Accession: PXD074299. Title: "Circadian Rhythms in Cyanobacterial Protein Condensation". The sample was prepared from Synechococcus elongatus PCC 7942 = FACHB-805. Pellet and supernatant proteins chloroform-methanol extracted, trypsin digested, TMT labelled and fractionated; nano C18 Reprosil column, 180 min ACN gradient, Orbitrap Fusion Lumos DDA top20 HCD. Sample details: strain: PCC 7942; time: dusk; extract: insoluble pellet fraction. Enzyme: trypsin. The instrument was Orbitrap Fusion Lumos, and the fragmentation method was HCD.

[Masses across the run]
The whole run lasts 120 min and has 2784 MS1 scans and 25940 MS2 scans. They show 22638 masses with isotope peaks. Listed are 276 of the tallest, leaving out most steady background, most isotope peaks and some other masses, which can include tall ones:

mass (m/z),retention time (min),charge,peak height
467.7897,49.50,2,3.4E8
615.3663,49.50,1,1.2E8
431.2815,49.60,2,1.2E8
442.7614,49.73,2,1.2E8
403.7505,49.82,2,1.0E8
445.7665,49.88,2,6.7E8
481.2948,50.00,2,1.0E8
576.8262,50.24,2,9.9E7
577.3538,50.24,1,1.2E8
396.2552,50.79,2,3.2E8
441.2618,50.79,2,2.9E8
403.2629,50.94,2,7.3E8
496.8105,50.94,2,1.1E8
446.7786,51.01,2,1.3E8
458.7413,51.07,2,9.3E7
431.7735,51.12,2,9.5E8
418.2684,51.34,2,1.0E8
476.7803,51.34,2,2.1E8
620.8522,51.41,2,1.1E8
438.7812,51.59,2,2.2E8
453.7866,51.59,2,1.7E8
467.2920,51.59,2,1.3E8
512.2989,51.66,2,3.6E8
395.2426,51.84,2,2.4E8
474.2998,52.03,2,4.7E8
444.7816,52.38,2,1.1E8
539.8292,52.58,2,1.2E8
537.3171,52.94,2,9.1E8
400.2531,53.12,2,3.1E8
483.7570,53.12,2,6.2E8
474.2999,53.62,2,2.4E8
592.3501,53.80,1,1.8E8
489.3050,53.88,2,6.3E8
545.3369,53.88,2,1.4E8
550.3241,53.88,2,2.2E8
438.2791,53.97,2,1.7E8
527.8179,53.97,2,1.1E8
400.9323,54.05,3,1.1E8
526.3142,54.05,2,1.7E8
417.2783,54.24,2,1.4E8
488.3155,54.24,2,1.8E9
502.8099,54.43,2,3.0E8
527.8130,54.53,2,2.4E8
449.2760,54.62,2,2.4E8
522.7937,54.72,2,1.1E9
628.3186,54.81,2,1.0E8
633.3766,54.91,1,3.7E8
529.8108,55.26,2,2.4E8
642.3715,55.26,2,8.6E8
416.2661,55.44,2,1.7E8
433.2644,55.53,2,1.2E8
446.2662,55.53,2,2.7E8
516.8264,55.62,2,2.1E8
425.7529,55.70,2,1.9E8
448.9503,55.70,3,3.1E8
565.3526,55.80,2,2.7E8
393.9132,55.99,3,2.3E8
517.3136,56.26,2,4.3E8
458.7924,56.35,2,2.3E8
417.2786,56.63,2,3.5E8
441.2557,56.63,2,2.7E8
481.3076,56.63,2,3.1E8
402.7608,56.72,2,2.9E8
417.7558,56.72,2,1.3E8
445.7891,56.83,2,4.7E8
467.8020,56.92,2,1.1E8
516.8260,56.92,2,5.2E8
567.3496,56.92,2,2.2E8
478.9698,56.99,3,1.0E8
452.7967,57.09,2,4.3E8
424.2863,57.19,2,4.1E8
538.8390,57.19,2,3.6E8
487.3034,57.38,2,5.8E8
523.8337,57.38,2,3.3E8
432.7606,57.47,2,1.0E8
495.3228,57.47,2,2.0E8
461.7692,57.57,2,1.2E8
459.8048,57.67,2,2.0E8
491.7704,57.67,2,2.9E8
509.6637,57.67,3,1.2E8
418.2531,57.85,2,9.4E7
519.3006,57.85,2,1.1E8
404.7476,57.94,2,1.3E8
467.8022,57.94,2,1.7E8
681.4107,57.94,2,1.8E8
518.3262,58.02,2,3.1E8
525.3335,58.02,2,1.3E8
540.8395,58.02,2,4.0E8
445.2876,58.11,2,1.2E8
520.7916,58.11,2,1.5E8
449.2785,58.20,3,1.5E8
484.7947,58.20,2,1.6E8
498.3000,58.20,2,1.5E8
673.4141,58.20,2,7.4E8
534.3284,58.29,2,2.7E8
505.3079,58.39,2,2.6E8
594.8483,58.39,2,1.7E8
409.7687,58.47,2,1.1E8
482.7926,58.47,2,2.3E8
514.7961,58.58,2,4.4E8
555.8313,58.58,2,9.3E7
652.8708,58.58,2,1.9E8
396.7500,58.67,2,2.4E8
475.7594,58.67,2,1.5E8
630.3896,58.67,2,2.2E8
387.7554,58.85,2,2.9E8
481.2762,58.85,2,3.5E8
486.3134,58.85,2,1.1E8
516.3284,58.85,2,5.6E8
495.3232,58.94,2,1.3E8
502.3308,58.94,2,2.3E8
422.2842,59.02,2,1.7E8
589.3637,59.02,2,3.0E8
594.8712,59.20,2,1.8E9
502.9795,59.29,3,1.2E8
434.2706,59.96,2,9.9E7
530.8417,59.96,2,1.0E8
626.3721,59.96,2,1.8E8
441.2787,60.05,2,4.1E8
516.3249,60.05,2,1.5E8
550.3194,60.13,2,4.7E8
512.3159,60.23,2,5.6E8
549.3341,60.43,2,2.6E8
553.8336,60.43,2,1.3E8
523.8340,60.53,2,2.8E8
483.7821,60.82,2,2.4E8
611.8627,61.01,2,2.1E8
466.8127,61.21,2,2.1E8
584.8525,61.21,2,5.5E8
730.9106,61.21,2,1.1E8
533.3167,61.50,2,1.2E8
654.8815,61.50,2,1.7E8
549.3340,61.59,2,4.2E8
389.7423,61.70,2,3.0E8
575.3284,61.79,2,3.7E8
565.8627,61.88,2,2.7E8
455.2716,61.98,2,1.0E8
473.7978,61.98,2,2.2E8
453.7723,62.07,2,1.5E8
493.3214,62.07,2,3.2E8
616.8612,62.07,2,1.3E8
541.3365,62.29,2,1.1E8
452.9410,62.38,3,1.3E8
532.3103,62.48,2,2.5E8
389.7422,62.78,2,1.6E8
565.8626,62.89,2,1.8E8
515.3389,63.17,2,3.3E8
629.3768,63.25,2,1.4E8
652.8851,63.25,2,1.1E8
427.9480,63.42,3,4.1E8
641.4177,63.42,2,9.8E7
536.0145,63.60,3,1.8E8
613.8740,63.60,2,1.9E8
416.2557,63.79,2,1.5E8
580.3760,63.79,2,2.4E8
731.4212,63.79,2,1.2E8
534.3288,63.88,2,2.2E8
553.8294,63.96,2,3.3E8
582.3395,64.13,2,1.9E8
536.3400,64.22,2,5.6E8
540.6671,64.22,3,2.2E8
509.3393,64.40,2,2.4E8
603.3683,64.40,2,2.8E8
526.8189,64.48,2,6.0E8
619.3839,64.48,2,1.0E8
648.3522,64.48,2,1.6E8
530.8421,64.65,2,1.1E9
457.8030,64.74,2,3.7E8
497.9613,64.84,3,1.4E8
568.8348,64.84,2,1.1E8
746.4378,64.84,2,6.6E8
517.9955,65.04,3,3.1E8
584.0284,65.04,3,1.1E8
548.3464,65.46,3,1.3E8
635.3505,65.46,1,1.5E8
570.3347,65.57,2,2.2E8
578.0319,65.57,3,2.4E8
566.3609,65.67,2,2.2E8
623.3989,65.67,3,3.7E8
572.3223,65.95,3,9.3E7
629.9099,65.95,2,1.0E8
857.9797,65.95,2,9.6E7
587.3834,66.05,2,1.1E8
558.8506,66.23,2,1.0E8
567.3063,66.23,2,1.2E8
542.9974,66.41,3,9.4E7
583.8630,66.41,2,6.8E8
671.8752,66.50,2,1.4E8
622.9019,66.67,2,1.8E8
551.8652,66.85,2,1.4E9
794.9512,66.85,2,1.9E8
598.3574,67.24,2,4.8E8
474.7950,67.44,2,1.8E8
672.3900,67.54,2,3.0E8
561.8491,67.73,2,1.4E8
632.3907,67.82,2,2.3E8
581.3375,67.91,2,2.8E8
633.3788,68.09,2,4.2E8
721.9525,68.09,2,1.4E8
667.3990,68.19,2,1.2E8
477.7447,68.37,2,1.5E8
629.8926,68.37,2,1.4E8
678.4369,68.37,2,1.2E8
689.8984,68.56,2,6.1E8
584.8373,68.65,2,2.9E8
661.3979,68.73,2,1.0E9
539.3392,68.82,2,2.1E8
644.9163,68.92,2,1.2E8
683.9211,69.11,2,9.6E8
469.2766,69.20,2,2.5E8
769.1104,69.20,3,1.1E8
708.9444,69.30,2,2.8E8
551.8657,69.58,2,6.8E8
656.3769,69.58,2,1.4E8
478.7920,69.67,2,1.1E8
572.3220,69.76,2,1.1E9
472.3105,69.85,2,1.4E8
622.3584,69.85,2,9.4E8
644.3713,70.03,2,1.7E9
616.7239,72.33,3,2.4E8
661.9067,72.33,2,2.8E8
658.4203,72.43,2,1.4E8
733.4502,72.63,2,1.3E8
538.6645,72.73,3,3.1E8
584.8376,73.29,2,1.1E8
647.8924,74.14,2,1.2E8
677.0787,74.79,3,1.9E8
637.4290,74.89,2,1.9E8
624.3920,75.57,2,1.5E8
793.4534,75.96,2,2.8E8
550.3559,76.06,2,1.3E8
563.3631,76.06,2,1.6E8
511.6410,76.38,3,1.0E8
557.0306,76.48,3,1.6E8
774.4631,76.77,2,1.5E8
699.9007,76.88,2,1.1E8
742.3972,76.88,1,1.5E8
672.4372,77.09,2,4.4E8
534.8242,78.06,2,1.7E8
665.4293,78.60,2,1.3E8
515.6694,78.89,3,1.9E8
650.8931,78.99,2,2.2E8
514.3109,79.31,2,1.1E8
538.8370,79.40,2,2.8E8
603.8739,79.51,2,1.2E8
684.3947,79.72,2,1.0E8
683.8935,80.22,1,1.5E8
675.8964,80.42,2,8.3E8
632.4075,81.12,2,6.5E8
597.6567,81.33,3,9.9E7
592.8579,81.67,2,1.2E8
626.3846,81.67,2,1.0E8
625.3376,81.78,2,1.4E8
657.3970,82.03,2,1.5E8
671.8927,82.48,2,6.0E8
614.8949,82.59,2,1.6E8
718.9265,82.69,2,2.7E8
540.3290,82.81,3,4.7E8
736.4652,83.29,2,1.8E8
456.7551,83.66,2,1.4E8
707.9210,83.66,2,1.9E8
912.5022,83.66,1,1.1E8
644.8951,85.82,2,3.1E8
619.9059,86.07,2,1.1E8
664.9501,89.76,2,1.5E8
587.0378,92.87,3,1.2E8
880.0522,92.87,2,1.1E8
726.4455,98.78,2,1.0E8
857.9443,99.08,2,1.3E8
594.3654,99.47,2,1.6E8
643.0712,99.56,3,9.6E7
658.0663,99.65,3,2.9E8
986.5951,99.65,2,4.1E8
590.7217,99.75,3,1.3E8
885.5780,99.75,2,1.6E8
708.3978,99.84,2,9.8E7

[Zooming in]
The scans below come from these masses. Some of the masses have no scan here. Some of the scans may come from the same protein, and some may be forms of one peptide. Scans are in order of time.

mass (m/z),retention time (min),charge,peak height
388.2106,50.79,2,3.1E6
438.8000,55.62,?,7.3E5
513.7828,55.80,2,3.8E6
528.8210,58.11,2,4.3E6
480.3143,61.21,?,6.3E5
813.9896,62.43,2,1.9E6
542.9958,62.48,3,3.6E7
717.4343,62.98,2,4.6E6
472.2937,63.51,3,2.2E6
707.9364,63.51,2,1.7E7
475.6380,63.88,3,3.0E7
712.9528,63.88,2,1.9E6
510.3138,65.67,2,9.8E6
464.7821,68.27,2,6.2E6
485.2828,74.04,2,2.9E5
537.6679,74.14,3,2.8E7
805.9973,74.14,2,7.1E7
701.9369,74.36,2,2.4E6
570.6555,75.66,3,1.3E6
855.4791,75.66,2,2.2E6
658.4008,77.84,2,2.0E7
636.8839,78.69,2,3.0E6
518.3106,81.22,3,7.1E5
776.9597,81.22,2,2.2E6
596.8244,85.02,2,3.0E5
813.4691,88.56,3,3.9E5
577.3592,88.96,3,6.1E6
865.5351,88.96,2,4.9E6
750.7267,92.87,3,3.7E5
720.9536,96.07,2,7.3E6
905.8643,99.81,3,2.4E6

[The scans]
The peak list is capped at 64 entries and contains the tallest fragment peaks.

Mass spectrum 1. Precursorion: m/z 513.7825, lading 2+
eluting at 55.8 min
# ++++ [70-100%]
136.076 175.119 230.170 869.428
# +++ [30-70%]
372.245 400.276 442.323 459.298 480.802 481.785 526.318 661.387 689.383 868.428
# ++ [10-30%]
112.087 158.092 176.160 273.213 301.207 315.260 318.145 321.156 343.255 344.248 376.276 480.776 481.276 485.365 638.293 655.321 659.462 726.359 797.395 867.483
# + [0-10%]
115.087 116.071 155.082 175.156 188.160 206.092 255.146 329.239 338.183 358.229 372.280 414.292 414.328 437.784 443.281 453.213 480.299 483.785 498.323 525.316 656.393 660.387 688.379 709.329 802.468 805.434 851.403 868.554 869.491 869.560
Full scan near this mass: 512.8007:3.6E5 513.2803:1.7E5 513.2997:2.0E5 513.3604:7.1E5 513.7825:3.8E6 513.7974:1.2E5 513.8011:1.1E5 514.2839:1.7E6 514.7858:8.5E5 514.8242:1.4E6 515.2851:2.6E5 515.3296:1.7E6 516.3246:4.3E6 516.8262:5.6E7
Sequence: (+229.16)-AAPGYYR (0.99)
Matched peaks: y1 175.119, y2 338.183, y5 655.321, y6 726.359, b1 301.207, b2 372.245, b4 526.318, b5 689.383, y1-17 158.092, y2-17 321.156, y5-17 638.293, y6-17 709.329, a1 273.213, a2 344.248, a4 498.323, a5 661.387, internal-PGY 318.145, imm R-17 112.087, imm Y 136.076, whole tag 230.170

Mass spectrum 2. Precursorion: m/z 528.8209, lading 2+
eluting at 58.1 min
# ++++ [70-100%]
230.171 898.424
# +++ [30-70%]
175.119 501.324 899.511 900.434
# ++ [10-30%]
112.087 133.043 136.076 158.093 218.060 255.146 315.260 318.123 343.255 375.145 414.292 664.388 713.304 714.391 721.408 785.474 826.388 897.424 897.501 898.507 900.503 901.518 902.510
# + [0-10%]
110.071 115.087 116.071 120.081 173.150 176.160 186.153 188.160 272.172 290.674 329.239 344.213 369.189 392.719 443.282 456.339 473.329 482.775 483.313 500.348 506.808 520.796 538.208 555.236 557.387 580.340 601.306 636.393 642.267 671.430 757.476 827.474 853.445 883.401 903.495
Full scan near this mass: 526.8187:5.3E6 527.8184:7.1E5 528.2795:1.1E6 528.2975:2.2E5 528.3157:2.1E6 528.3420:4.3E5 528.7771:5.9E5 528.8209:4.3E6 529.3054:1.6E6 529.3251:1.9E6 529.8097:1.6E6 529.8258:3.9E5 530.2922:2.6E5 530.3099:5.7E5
Sequence: (+229.16)-LITNNPR (0.99)
Matched peaks: y1 175.119, y2 272.172, y5 601.306, y6 714.391, b1 343.255, b2 456.339, b3 557.387, b4 671.430, b5 785.474, y1-17 158.093, y2-17 255.146, y3-17 369.189, a1 315.260, a5 757.476, imm R-17 112.087, whole tag 230.171

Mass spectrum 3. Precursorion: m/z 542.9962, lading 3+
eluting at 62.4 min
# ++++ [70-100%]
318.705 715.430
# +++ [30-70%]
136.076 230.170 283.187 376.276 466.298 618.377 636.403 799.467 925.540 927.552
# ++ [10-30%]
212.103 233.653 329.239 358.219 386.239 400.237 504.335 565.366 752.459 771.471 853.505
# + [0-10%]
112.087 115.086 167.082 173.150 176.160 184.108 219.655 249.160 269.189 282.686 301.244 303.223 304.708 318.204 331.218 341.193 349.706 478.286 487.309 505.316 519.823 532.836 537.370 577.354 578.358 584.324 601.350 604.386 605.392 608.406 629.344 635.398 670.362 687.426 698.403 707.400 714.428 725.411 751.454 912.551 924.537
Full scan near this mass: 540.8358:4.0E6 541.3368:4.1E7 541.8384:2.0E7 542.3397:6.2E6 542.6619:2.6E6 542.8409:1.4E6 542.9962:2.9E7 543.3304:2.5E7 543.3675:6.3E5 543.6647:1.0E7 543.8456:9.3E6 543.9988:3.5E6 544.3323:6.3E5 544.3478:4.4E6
Sequence: (+229.16)-VHVAYIPNQK(+229.16) (0.99)
Matched peaks: y1 376.276, y2 504.335, y3 618.377, y4 715.430, y4^2 358.219, b1 329.239, b2 466.298, b2^2 233.653, b3 565.366, b3^2 283.187, b4 636.403, b4^2 318.705, b5 799.467, b5^2 400.237, b6 912.551, y2-17 487.309, y3-17 601.350, y4-17 698.403, y4-17^2 349.706, a1 301.244, a3 537.370, a4 608.406, a5 771.471, internal-PN-28 184.108, internal-PN 212.103, imm Y 136.076, whole tag 230.170

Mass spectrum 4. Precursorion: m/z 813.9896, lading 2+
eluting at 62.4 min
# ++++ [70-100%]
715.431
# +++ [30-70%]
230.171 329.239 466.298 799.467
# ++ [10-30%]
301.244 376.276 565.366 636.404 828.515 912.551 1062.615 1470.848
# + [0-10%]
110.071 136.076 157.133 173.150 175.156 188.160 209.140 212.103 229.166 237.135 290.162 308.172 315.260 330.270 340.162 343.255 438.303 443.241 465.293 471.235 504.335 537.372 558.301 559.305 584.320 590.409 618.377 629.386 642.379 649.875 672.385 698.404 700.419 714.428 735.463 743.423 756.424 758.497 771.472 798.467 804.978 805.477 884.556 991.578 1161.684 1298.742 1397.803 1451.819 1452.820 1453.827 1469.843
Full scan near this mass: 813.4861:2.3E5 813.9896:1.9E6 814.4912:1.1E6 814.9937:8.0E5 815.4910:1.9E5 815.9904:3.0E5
The same neutral mass as scan 3, at another charge and at about the same time. The peaks in common include scan 3's b3, b4, b5, b6, y1, y2, y3 and y4.
Sequence: (+229.16)-VHVAYIPNQK(+229.16) (0.99)
Matched peaks: y1 376.276, y2 504.335, y3 618.377, y4 715.431, y5 828.515, y6 991.578, y7 1062.615, y8 1161.684, y9 1298.742, y9^2 649.875, b1 329.239, b2 466.298, b3 565.366, b4 636.404, b5 799.467, b6 912.551, y4-17 698.404, a1 301.244, a2 438.303, a3 537.372, a5 771.472, a6 884.556, precursor-18^2 804.978, precursor-17^2 805.477, internal-HV-28 209.140, internal-PN 212.103, internal-HV 237.135, internal-HVA 308.172, internal-PNQ 340.162, internal-HVAY 471.235, imm H 110.071, imm Y 136.076, whole tag 230.171

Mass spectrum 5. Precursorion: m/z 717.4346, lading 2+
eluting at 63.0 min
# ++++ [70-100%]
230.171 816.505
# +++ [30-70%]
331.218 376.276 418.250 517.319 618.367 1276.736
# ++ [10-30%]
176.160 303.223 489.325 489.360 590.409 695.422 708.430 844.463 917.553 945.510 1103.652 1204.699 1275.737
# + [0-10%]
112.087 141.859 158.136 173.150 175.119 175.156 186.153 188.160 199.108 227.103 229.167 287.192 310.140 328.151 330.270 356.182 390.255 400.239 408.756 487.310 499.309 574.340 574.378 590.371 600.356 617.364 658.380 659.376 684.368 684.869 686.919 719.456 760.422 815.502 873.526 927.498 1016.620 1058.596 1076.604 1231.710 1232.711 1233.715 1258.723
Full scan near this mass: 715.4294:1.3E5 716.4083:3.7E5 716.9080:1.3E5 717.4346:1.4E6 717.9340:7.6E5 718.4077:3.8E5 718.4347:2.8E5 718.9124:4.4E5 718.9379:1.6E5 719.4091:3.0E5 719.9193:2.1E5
Sequence: (+229.16)-TSVTPETLK(+229.16) (0.99)
Matched peaks: y1 376.276, y2 489.360, y3 590.409, y4 719.456, y5 816.505, y5^2 408.756, y6 917.553, y7 1016.620, y8 1103.652, b1 331.218, b2 418.250, b3 517.319, b4 618.367, b6 844.463, b7 945.510, b8 1058.596, b2-18 400.239, b3-18 499.309, b4-18 600.356, b7-18 927.498, a1 303.223, a2 390.255, a3 489.325, a4 590.371, precursor-18^2 708.430, internal-TP 199.108, internal-PE 227.103, internal-TPE-18 310.140, internal-TPE 328.151, whole tag 230.171

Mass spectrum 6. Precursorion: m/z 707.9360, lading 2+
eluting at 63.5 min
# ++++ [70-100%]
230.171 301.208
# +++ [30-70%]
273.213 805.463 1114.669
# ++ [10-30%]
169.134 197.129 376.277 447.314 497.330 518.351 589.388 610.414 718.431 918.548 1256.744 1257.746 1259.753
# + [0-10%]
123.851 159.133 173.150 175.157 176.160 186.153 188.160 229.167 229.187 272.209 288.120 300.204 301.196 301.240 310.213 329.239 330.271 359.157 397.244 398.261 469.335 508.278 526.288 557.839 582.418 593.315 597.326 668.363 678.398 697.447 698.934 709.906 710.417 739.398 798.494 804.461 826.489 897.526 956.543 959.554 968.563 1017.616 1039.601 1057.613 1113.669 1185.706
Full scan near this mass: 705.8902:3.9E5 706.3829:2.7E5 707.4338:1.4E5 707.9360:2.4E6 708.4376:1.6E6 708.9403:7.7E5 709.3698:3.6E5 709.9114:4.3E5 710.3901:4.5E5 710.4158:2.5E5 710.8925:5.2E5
Sequence: (+229.16)-APVISEAAAK(+229.16) (0.99)
Matched peaks: y1 376.277, y2 447.314, y3 518.351, y4 589.388, y5 718.431, y6 805.463, y7 918.548, y8 1017.616, y9 1114.669, y9^2 557.839, b1 301.208, b2 398.261, b3 497.330, b4 610.414, b5 697.447, b6 826.489, b7 897.526, b8 968.563, b9 1039.601, a1 273.213, a3 469.335, a4 582.418, a6 798.494, precursor-18^2 698.934, internal-PV-28 169.134, internal-PV 197.129, internal-SEA 288.120, internal-PVI 310.213, internal-SEAA 359.157, internal-PVIS 397.244, internal-PVISE 526.288, internal-PVISEA 597.326, whole tag 230.171

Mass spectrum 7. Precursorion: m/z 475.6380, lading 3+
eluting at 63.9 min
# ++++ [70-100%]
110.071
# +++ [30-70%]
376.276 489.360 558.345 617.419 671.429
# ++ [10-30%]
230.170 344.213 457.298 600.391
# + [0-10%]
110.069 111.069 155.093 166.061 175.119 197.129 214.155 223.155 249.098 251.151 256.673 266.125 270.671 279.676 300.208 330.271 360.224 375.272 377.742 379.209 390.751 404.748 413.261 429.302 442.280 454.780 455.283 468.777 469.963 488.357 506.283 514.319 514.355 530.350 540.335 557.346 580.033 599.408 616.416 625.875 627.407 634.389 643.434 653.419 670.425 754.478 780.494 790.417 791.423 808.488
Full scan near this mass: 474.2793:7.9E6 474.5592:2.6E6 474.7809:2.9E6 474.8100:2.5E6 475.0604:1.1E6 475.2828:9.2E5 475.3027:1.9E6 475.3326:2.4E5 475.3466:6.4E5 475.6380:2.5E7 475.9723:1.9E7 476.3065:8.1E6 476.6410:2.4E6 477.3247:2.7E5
Sequence: (+229.16)-NLTLHQLK(+229.16) (0.99)
Matched peaks: y1 376.276, y2 489.360, y3 617.419, y4 754.478, y4^2 377.742, b1 344.213, b2 457.298, b3 558.345, b4 671.429, b5 808.488, b5^2 404.748, b6^2 468.777, y3-18 599.408, y3-17 600.391, b3-18 540.335, b4-18 653.419, a2 429.302, a3 530.350, a4 643.434, a5 780.494, precursor-17^3 469.963, internal-LH-28 223.155, internal-LH 251.151, internal-HQ 266.125, internal-LHQ 379.209, imm H 110.071, whole tag 230.170

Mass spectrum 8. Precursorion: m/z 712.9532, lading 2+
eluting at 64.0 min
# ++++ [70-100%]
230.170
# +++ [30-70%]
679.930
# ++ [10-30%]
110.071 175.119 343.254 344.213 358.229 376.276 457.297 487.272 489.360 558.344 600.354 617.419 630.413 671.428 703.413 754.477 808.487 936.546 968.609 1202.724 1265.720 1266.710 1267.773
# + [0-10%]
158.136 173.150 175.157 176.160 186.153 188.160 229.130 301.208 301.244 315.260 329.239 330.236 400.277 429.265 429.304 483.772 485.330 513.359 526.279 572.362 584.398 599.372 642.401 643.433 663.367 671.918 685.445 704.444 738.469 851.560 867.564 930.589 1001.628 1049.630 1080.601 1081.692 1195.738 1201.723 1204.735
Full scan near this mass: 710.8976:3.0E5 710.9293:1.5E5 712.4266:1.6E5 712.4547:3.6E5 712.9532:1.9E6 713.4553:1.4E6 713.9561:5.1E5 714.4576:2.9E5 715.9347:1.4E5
The same neutral mass as scan 7, in a different charge state and at about the same time. Recurring here: scan 7's b2, b3, b4, b5, y1, y2, y3 and y4.
Sequence: (+229.16)-NLTLHQLK(+229.16) (0.99)
Matched peaks: y1 376.276, y2 489.360, y3 617.419, y4 754.477, y5 867.564, y6 968.609, y7 1081.692, b1 344.213, b2 457.297, b3 558.344, b4 671.428, b5 808.487, b6 936.546, b7 1049.630, a2 429.304, a4 643.433, precursor-17^2 704.444, imm H 110.071, whole tag 230.170

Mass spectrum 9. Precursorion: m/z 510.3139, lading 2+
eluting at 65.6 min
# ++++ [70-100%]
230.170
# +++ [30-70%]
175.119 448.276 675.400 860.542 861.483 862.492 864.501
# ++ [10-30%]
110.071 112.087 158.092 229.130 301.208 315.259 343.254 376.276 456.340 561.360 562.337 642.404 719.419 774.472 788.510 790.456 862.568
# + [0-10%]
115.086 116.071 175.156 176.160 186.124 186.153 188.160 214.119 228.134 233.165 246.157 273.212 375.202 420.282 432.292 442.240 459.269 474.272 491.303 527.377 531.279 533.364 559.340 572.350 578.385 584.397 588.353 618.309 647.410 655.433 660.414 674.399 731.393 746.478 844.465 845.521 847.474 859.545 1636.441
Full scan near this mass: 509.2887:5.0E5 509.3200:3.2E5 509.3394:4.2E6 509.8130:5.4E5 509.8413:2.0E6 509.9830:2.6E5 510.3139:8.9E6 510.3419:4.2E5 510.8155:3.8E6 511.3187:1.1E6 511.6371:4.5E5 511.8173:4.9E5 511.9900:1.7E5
Sequence: (+229.16)-AFINVAR (0.99)
Matched peaks: y1 175.119, y2 246.157, y4 459.269, y5 572.350, y6 719.419, b1 301.208, b2 448.276, b3 561.360, b4 675.400, b5 774.472, b6 845.521, y1-17 158.092, y2-17 229.130, y4-17 442.240, a1 273.212, a2 420.282, a3 533.364, a4 647.410, a5 746.478, internal-FIN 375.202, internal-FINV 474.272, imm R-17 112.087, whole tag 230.170

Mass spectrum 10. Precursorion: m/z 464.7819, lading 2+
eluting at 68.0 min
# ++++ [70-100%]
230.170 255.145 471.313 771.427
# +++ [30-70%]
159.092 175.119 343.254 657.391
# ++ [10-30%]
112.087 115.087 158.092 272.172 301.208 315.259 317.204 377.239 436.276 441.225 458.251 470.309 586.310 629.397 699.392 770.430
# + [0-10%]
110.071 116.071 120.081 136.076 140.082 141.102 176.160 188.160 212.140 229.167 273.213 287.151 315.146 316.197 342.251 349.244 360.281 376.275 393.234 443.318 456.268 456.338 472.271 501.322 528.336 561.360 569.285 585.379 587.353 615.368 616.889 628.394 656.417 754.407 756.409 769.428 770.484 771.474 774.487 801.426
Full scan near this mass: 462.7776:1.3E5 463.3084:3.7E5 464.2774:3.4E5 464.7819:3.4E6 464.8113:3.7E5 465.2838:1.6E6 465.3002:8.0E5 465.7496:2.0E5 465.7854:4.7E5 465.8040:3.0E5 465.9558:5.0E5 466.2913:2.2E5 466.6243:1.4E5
Sequence: QTLIGQIR (0.60)
Matched peaks: y1 175.119, b4 456.268, y1-17 158.092, imm R-17 112.087

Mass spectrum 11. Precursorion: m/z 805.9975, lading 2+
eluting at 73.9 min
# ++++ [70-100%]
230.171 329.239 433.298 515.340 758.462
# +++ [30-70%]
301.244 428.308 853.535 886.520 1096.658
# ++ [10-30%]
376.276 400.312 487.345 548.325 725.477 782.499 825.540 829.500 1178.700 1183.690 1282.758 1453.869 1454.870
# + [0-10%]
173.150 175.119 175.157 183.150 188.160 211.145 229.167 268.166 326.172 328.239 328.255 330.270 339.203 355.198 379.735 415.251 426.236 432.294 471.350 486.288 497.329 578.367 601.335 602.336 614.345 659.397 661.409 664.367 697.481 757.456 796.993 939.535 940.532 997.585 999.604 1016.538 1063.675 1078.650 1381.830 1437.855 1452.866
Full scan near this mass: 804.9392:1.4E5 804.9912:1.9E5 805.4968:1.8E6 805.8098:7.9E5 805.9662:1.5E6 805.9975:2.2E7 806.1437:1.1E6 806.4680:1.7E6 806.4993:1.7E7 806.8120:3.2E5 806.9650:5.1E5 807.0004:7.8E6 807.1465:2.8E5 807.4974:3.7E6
Sequence: (+229.16)-VVSPLGAPLDGK(+229.16) (0.99)
Matched peaks: y1 376.276, y2 433.298, y3 548.325, y4 661.409, y5 758.462, y6 829.500, y6^2 415.251, y7 886.520, y8 999.604, y9 1096.658, y10 1183.690, y11 1282.758, b1 329.239, b2 428.308, b3 515.340, b5 725.477, b6 782.499, b7 853.535, b9 1063.675, b10 1178.700, y9-18 1078.650, b3-18 497.329, a1 301.244, a2 400.312, a3 487.345, a5 697.481, a7 825.540, precursor-18^2 796.993, internal-PL-28 183.150, internal-PL 211.145, internal-PLG 268.166, internal-PLD 326.172, internal-PLGA 339.203, internal-SPLG 355.198, whole tag 230.171

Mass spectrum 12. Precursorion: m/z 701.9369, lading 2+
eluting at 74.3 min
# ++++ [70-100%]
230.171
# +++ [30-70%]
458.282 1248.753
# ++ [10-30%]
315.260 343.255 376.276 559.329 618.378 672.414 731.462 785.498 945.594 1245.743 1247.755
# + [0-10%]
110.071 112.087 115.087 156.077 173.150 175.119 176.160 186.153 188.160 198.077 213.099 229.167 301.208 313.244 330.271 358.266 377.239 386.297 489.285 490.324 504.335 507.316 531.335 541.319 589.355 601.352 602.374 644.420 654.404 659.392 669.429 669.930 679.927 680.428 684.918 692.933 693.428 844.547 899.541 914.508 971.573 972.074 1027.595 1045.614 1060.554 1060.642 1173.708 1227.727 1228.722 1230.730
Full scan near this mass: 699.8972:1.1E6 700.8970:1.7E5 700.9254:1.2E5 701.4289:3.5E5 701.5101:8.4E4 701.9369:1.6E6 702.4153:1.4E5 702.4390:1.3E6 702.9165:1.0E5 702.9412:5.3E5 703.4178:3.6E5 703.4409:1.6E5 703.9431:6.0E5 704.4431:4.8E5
Sequence: (+229.16)-IDTILNQK(+229.16) (0.99)
Matched peaks: y1 376.276, y2 504.335, y3 618.378, y4 731.462, y5 844.547, y6 945.594, b1 343.255, b2 458.282, b3 559.329, b4 672.414, b5 785.498, b6 899.541, b7 1027.595, y1-18 358.266, y3-17 601.352, b3-18 541.319, b4-18 654.404, a1 315.260, a3 531.335, a4 644.420, precursor-18^2 692.933, precursor-17^2 693.428, whole tag 230.171

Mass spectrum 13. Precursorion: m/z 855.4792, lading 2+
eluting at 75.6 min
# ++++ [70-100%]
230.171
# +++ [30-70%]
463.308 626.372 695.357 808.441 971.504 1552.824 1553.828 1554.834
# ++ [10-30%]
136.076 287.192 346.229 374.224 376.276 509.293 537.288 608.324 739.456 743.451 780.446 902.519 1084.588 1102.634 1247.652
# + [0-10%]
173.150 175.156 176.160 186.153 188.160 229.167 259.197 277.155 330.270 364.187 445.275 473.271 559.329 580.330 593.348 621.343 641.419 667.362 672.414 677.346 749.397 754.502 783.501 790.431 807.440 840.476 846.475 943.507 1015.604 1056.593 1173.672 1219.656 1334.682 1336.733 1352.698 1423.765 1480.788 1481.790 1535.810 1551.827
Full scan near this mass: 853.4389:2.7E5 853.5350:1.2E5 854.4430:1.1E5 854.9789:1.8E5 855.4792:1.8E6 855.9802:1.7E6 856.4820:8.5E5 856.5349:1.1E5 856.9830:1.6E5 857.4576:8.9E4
Sequence: (+229.16)-GSYASLYLYSK(+229.16) (0.99)
Matched peaks: y1 376.276, y2 463.308, y3 626.372, y4 739.456, y5 902.519, y6 1015.604, y7 1102.634, y8 1173.672, y9 1336.733, y10 1423.765, b1 287.192, b2 374.224, b3 537.288, b4 608.324, b5 695.357, b6 808.441, b7 971.504, b8 1084.588, b9 1247.652, b10 1334.682, b5-18 677.346, b6-18 790.431, a1 259.197, a2 346.229, a3 509.293, a4 580.330, a5 667.362, a6 780.446, a7 943.507, a8 1056.593, a9 1219.656, precursor-18^2 846.475, internal-LY 277.155, internal-SLY 364.187, imm Y 136.076, whole tag 230.171

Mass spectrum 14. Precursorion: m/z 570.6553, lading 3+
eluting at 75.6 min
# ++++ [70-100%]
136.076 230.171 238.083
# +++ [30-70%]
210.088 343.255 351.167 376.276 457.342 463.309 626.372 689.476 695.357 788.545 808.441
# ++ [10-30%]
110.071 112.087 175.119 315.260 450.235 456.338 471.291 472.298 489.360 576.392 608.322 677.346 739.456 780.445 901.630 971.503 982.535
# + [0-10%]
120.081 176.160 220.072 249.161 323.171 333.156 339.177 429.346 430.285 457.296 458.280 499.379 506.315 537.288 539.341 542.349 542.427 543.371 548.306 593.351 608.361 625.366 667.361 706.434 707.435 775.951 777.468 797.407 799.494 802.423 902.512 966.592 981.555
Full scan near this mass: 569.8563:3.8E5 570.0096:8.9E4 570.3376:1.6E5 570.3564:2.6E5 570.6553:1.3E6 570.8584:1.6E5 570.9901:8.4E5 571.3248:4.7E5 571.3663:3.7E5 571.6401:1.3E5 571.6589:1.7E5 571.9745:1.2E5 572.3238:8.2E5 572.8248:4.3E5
Same neutral mass as scan 13, at another charge and at about the same time. The peaks in common include that scan's b5, b6, b7, y1, y2, y3, y4 and y5.
Sequence: (+229.16)-GSYASLYLYSK(+229.16) (0.99)
Matched peaks: y1 376.276, y2 463.309, y3 626.372, y4 739.456, y5 902.512, b3 537.288, b4 608.322, b5 695.357, b6 808.441, b7 971.503, y3-18 608.361, b5-18 677.346, a5 667.361, a6 780.445, imm Y 136.076, whole tag 230.171

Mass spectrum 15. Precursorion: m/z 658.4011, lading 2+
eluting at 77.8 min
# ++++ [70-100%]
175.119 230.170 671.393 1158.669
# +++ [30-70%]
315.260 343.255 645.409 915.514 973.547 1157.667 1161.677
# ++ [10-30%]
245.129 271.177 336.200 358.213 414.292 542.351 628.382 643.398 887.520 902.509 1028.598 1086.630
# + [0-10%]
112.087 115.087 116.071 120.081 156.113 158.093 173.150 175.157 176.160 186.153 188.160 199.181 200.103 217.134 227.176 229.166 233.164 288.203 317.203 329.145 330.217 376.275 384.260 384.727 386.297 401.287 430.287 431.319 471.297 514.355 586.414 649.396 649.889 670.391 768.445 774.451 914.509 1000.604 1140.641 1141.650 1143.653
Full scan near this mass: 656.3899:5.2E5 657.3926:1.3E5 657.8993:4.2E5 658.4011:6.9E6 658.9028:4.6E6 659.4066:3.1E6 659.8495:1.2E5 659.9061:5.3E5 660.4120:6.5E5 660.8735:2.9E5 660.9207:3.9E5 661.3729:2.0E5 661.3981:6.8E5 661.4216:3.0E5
Sequence: (+229.16)-LAQEPFILR (0.99)
Matched peaks: y1 175.119, y2 288.203, y3 401.287, y5 645.409, y6 774.451, y7 902.509, y8 973.547, b1 343.255, b2 414.292, b3 542.351, b4 671.393, b5 768.445, b6 915.514, b7 1028.598, y1-17 158.093, y2-17 271.177, y3-17 384.260, y5-17 628.382, a1 315.260, a2 386.297, a3 514.355, a4 643.398, a6 887.520, a7 1000.604, precursor-18^2 649.396, precursor-17^2 649.889, internal-IL-28 199.181, internal-AQ 200.103, internal-PF-28 217.134, internal-IL 227.176, internal-PF 245.129, internal-AQE 329.145, internal-PFI 358.213, internal-PFIL 471.297, imm R-17 112.087, imm F 120.081, whole tag 230.170

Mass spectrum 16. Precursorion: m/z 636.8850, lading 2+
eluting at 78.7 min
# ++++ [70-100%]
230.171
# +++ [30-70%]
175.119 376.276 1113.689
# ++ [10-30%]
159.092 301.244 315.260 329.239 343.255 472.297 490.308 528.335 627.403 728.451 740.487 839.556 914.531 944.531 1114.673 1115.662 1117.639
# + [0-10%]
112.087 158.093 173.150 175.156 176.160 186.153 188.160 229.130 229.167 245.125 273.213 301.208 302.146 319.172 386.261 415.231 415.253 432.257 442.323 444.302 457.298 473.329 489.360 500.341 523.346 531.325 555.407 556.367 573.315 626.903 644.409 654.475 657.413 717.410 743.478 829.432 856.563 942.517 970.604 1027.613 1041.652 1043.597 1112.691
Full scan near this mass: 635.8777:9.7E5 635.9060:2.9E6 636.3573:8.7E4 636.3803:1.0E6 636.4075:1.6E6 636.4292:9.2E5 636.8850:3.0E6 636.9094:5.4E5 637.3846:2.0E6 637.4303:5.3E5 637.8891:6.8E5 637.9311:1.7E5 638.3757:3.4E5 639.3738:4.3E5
Sequence: (+229.16)-VGAVTAWIAR (0.99)
Matched peaks: y1 175.119, y6 717.410, y9 944.531, b1 329.239, b2 386.261, b3 457.298, b4 556.367, b5 657.413, b6 728.451, b7 914.531, b8 1027.613, y1-17 158.093, y2-17 229.130, a1 301.244, imm R-17 112.087, imm W 159.092, whole tag 230.171
Further peaks fit a co-eluting peptide: (+229.16)-ANLVLVLGSR (2+, m/z 635.91): y3 319.172, b2 415.253, y4 432.257, b3 528.335, y5 531.325, b4 627.403, y6 644.409, b5 740.487, y7 743.478, b6 839.556, y8 856.563, y9 970.604

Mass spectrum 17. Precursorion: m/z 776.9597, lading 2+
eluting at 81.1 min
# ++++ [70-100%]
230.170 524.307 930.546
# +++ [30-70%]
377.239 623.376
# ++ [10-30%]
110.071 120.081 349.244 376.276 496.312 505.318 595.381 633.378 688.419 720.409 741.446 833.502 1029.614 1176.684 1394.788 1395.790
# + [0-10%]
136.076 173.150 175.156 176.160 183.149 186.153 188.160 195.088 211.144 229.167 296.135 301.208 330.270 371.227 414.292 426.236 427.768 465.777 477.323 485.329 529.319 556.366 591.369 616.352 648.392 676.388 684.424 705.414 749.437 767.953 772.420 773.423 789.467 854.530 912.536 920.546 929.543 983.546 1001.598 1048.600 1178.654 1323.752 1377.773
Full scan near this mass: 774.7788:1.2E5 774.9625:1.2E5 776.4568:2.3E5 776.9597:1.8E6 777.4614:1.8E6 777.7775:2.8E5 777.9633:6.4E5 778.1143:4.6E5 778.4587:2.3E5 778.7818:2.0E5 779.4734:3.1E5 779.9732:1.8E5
Sequence: (+229.16)-FFVPLSQEK(+229.16) (0.99)
Matched peaks: y1 376.276, y2 505.318, y3 633.378, y6 930.546, y6^2 465.777, y7 1029.614, y8 1176.684, b1 377.239, b2 524.307, b3 623.376, b6 920.546, b7 1048.600, y3-17 616.352, y6-18 912.536, a1 349.244, a2 496.312, a3 595.381, precursor-18^2 767.953, internal-PL-28 183.149, internal-PL 211.144, internal-PLSQ 426.236, imm F 120.081, whole tag 230.170
Further peaks fit a co-eluting peptide: (+229.16)-AIAAQGLFYAIGHTPNTK(+229.16) (3+, m/z 777.78): b2 414.292, y2 477.323, b3 485.329, b4 556.366, y3 591.369, b5 684.424, y4 688.419, b6 741.446, y5 789.467, b7 854.530, y7 983.546, b8 1001.598

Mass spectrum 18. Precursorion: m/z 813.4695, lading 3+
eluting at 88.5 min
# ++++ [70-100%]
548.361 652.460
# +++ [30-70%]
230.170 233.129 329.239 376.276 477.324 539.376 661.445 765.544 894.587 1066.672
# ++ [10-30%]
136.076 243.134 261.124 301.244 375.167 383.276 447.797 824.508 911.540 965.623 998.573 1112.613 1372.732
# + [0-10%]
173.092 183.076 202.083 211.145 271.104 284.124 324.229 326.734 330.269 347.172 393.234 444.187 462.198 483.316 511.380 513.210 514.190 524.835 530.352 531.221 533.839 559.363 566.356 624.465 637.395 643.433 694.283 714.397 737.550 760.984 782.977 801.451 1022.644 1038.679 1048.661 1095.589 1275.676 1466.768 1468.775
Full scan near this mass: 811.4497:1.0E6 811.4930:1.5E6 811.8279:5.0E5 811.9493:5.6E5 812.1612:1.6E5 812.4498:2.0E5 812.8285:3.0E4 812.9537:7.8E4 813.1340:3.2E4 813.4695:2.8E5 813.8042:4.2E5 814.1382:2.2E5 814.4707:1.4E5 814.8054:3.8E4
Sequence: (+229.16)-VPLLIEATPYNSSYLATK(+229.16) (0.99)
Matched peaks: y1 376.276, y2 477.324, y3 548.361, y4 661.445, y5 824.508, y6 911.540, y7 998.573, y8 1112.613, y9 1275.676, y10 1372.732, b1 329.239, b3 539.376, b4 652.460, b5 765.544, b6 894.587, b7 965.623, b8 1066.672, y3-18 530.352, y4-18 643.433, y8-17 1095.589, b8-18 1048.661, a1 301.244, a3 511.380, a4 624.465, a5 737.550, a8 1038.679, internal-AT 173.092, internal-NS 202.083, internal-PL 211.145, internal-PY-28 233.129, internal-IE 243.134, internal-PY 261.124, internal-PLL 324.229, internal-PYN 375.167, internal-PYNS 462.198, internal-PLLIE 566.356, internal-PLLIEA 637.395, imm Y 136.076, whole tag 230.170

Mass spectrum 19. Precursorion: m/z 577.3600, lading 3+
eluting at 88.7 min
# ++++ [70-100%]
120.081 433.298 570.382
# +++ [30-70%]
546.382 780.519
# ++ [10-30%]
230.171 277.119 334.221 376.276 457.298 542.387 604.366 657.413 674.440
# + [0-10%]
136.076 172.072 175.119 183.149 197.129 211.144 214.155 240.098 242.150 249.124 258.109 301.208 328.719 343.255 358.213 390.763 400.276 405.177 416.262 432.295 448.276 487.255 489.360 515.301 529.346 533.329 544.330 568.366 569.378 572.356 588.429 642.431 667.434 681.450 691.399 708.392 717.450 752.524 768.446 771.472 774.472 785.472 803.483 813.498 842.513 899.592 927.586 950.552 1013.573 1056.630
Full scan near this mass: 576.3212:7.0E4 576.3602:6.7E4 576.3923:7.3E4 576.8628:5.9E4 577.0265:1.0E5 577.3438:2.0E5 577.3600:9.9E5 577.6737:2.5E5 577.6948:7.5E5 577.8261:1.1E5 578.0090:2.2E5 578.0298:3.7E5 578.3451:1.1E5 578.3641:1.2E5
Sequence: (+229.16)-AVGLPLFEQIGK(+229.16) (0.99)
Matched peaks: y1 376.276, y2 433.298, y3 546.382, y4 674.440, y5 803.483, y6 950.552, b1 301.208, b2 400.276, b3 457.298, b4 570.382, b5 667.434, b6 780.519, b7 927.586, b8 1056.630, y4-17 657.413, y5-18 785.472, a4 542.387, a6 752.524, a7 899.592, internal-LP-28 183.149, internal-LP 211.144, internal-QI-28 214.155, internal-EQ-18 240.098, internal-QI 242.150, internal-FE-28 249.124, internal-EQ 258.109, internal-FE 277.119, internal-PLF 358.213, internal-FEQ 405.177, internal-PLFE 487.255, imm F 120.081, whole tag 230.171
Further peaks fit a co-eluting peptide: (+229.16)-VGFAIGNAELIGALR (3+, m/z 577.34): y1 175.119, y4 416.262, y5 529.346, b3 533.329, b4 604.366, y6 642.431, b5 717.450, y7 771.472, b6 774.472, y8 842.513, y10 1013.573

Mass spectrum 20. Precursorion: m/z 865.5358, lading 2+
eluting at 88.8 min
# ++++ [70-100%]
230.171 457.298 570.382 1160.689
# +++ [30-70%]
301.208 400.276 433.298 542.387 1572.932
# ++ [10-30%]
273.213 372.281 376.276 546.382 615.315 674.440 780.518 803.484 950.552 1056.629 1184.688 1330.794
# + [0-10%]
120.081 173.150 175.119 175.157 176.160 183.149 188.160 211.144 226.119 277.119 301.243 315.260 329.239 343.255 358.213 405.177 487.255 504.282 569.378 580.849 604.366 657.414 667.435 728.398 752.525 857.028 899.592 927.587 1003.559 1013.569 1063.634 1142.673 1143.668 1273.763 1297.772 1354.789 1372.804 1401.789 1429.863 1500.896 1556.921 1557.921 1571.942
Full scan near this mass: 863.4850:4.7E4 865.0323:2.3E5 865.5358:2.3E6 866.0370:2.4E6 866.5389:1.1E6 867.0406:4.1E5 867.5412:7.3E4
The same neutral mass as scan 19, in a different charge state and at about the same time. Recurring here: that scan's b7, b8, y1, y2, y3, y4, y5 and y6.
Sequence: (+229.16)-AVGLPLFEQIGK(+229.16) (0.99)
Matched peaks: y1 376.276, y2 433.298, y3 546.382, y4 674.440, y5 803.484, y6 950.552, y7 1063.634, y8 1160.689, y8^2 580.849, y9 1273.763, y10 1330.794, y11 1429.863, b1 301.208, b2 400.276, b3 457.298, b4 570.382, b5 667.435, b6 780.518, b7 927.587, b8 1056.629, b9 1184.688, b10 1297.772, b11 1354.789, y4-17 657.414, y8-18 1142.673, y8-17 1143.668, a1 273.213, a2 372.281, a4 542.387, a6 752.525, a7 899.592, precursor-17^2 857.028, internal-LP-28 183.149, internal-LP 211.144, internal-FE 277.119, internal-PLF 358.213, internal-FEQ 405.177, internal-PLFE 487.255, internal-PLFEQ 615.315, internal-PLFEQI 728.398, imm F 120.081, whole tag 230.171

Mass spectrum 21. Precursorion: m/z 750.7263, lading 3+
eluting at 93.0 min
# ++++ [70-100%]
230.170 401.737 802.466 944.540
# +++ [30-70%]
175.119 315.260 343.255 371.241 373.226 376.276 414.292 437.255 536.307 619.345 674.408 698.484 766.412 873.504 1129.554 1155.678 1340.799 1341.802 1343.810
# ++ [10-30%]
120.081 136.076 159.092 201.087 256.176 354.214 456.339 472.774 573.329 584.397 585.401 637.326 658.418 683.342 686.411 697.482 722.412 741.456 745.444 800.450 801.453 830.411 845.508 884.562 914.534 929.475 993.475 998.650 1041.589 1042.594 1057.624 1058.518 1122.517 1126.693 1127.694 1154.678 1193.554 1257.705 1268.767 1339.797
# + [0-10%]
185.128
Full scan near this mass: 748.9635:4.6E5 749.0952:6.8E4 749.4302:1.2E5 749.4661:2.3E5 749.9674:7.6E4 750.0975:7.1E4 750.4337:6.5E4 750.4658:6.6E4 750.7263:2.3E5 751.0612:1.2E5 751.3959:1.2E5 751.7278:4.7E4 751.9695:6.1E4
Sequence: (+229.16)-LAPYAGAAIAEYFM(+15.99)C(+57.02)K(+229.16) (0.99)
Matched peaks: y1 376.276, y2 536.307, y3 683.342, y4 830.411, y5 993.475, y6 1122.517, y7 1193.554, b1 343.255, b2 414.292, b4 674.408, b5 745.444, b6 802.466, b7 873.504, b8 944.540, b9 1057.624, b11 1257.705, y3-64 619.345, y4-64 766.412, y5-64 929.475, y6-64 1058.518, y7-64 1129.554, a1 315.260, a7 845.508, imm F 120.081, imm Y 136.076, whole tag 230.170

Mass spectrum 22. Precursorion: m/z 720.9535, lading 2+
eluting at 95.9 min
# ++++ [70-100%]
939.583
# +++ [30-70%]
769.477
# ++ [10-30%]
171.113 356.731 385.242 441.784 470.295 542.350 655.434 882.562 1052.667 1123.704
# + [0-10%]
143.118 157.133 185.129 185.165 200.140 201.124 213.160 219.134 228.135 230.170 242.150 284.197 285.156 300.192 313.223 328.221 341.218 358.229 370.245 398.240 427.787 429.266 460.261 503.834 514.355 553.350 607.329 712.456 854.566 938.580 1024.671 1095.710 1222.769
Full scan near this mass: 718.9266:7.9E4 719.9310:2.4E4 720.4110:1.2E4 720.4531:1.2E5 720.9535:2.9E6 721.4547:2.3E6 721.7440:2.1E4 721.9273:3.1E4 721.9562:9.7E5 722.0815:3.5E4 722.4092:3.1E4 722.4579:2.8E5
Sequence: (+229.16)-QAILGGLGLAVLS (0.99)
Matched peaks: y2 219.134, b1 358.229, b2 429.266, b3 542.350, b4 655.434, b5 712.456, b6 769.477, b7 882.562, b8 939.583, b9 1052.667, b10 1123.704, b11 1222.769, y2-18 201.124, y3-18 300.192, a3 514.355, a7 854.566, a9 1024.671, a10 1095.710, internal-LG-28 143.118, internal-AI-28 157.133, internal-LG 171.113, internal-AI 185.129, internal-VL-28 185.165, internal-VL 213.160, internal-LGG 228.135, internal-GLA 242.150, internal-ILG 284.197, internal-GGLG 285.156, internal-ILGG 341.218, whole tag 230.170

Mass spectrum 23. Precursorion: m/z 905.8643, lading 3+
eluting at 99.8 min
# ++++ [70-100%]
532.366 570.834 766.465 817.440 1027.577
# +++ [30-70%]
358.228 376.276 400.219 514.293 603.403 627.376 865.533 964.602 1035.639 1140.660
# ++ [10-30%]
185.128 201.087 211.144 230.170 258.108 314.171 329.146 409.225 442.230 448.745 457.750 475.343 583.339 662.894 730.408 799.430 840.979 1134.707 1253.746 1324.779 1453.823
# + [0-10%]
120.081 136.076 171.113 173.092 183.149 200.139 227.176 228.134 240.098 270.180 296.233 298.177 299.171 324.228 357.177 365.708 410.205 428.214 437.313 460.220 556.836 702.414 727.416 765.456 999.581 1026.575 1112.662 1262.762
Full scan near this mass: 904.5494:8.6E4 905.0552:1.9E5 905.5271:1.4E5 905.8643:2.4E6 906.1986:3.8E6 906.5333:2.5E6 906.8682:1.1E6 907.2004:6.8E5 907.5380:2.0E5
Sequence: (+229.16)-QPQFSPLILAEQVAVVYAGVK(+229.16) (0.99)
Matched peaks: y1 376.276, y2 475.343, y3 532.366, y4 603.403, y5 766.465, y6 865.533, y7 964.602, y8 1035.639, y9 1134.707, y10 1262.762, b1 358.228, b3 583.339, b4 730.408, b5 817.440, b7 1027.577, b8 1140.660, b9 1253.746, b10 1324.779, b11 1453.823, b5-18 799.430, a4 702.414, a7 999.581, a8 1112.662, internal-VA 171.113, internal-AE-28 173.092, internal-PL-28 183.149, internal-LA 185.128, internal-QV-28 200.139, internal-AE 201.087, internal-PL 211.144, internal-LI 227.176, internal-QV 228.134, internal-EQ-18 240.098, internal-EQ 258.108, internal-VAV 270.180, internal-SPL 298.177, internal-QVA 299.171, internal-LAE 314.171, internal-PLI 324.228, internal-AEQ 329.146, internal-EQV 357.177, internal-AEQV 428.214, internal-PLIL 437.313, internal-LAEQ 442.230, internal-PQFS 460.220, imm F 120.081, imm Y 136.076, whole tag 230.170

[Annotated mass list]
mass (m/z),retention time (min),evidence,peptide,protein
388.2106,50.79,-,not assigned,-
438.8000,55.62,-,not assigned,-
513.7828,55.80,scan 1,(+229.16)-AAPGYYR,"Alpha-1,4 glucan phosphorylase (Q31RP3)"
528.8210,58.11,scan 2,(+229.16)-LITNNPR,ribBA
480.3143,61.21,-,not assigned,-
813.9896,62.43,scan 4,(+229.16)-VHVAYIPNQK(+229.16),folE
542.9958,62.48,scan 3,(+229.16)-VHVAYIPNQK(+229.16),folE
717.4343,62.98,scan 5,(+229.16)-TSVTPETLK(+229.16),"Alpha-1,4 glucan phosphorylase (Q31RP3)"
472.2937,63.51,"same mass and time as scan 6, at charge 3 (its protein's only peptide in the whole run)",(+229.16)-APVISEAAAK(+229.16),DUF2214 domain-containing protein (Q31MN1) (rests on one peptide)
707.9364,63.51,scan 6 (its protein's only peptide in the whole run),(+229.16)-APVISEAAAK(+229.16),DUF2214 domain-containing protein (Q31MN1) (rests on one peptide)
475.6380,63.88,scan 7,(+229.16)-NLTLHQLK(+229.16),cmpR
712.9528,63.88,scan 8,(+229.16)-NLTLHQLK(+229.16),cmpR
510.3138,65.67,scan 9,(+229.16)-AFINVAR,Septum site-determining protein MinD (Q31PU3)
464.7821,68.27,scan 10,QTLIGQIR (uncertain),"ribBA, if the peptide is right"
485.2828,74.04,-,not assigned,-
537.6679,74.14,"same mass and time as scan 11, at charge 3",(+229.16)-VVSPLGAPLDGK(+229.16),atpA
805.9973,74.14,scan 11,(+229.16)-VVSPLGAPLDGK(+229.16),atpA
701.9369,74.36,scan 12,(+229.16)-IDTILNQK(+229.16),atpA
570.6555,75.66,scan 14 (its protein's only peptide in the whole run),(+229.16)-GSYASLYLYSK(+229.16),Modulator of DNA gyrase (Q31NQ0) (rests on one peptide)
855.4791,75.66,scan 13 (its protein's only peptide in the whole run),(+229.16)-GSYASLYLYSK(+229.16),Modulator of DNA gyrase (Q31NQ0) (rests on one peptide)
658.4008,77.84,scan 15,(+229.16)-LAQEPFILR,cmpR
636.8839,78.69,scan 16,(+229.16)-VGAVTAWIAR,Lipid-A-disaccharide synthase (Q31PQ7)
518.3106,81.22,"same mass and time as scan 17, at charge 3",(+229.16)-FFVPLSQEK(+229.16),Lipid-A-disaccharide synthase (Q31PQ7)
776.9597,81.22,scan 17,(+229.16)-FFVPLSQEK(+229.16),Lipid-A-disaccharide synthase (Q31PQ7)
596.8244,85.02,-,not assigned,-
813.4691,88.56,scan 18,(+229.16)-VPLLIEATPYNSSYLATK(+229.16),ribBA
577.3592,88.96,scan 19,(+229.16)-AVGLPLFEQIGK(+229.16),cmpR
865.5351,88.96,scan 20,(+229.16)-AVGLPLFEQIGK(+229.16),cmpR
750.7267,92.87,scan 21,(+229.16)-LAPYAGAAIAEYFM(+15.99)C(+57.02)K(+229.16),atpA
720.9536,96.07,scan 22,(+229.16)-QAILGGLGLAVLS,cmpR
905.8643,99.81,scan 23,(+229.16)-QPQFSPLILAEQVAVVYAGVK(+229.16),atpA

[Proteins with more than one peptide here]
- Scans 1 and 5: 2 peptides of Alpha-1,4 glucan phosphorylase (Synpcc7942_0244, Q31RP3). These scans cover residues 29-37 and 615-621 of its 844 residues.
- Scans 2 and 18: 2 peptides of Riboflavin biosynthesis protein RibBA (ribBA, Q31NA7). These scans cover residues 360-366 and 382-399 of its 561 residues. Scan 10 may belong here too.
- Scans 7, 8, 15, 19, 20 and 22: 4 peptides of HTH-type transcriptional activator CmpR (cmpR, Q9F1R2). These scans cover residues 3-10, 45-56, 188-196 and 231-243 of its 323 residues.
- Scans 11, 12, 21 and 23: 4 peptides of ATP synthase subunit alpha (atpA, Q31RF1). These scans cover residues 108-119, 181-188, 238-253 and 423-443 of its 505 residues.
- Scans 16 and 17: 2 peptides of Lipid-A-disaccharide synthase (Synpcc7942_0932, Q31PQ7). These scans cover residues 233-241 and 299-308 of its 399 residues.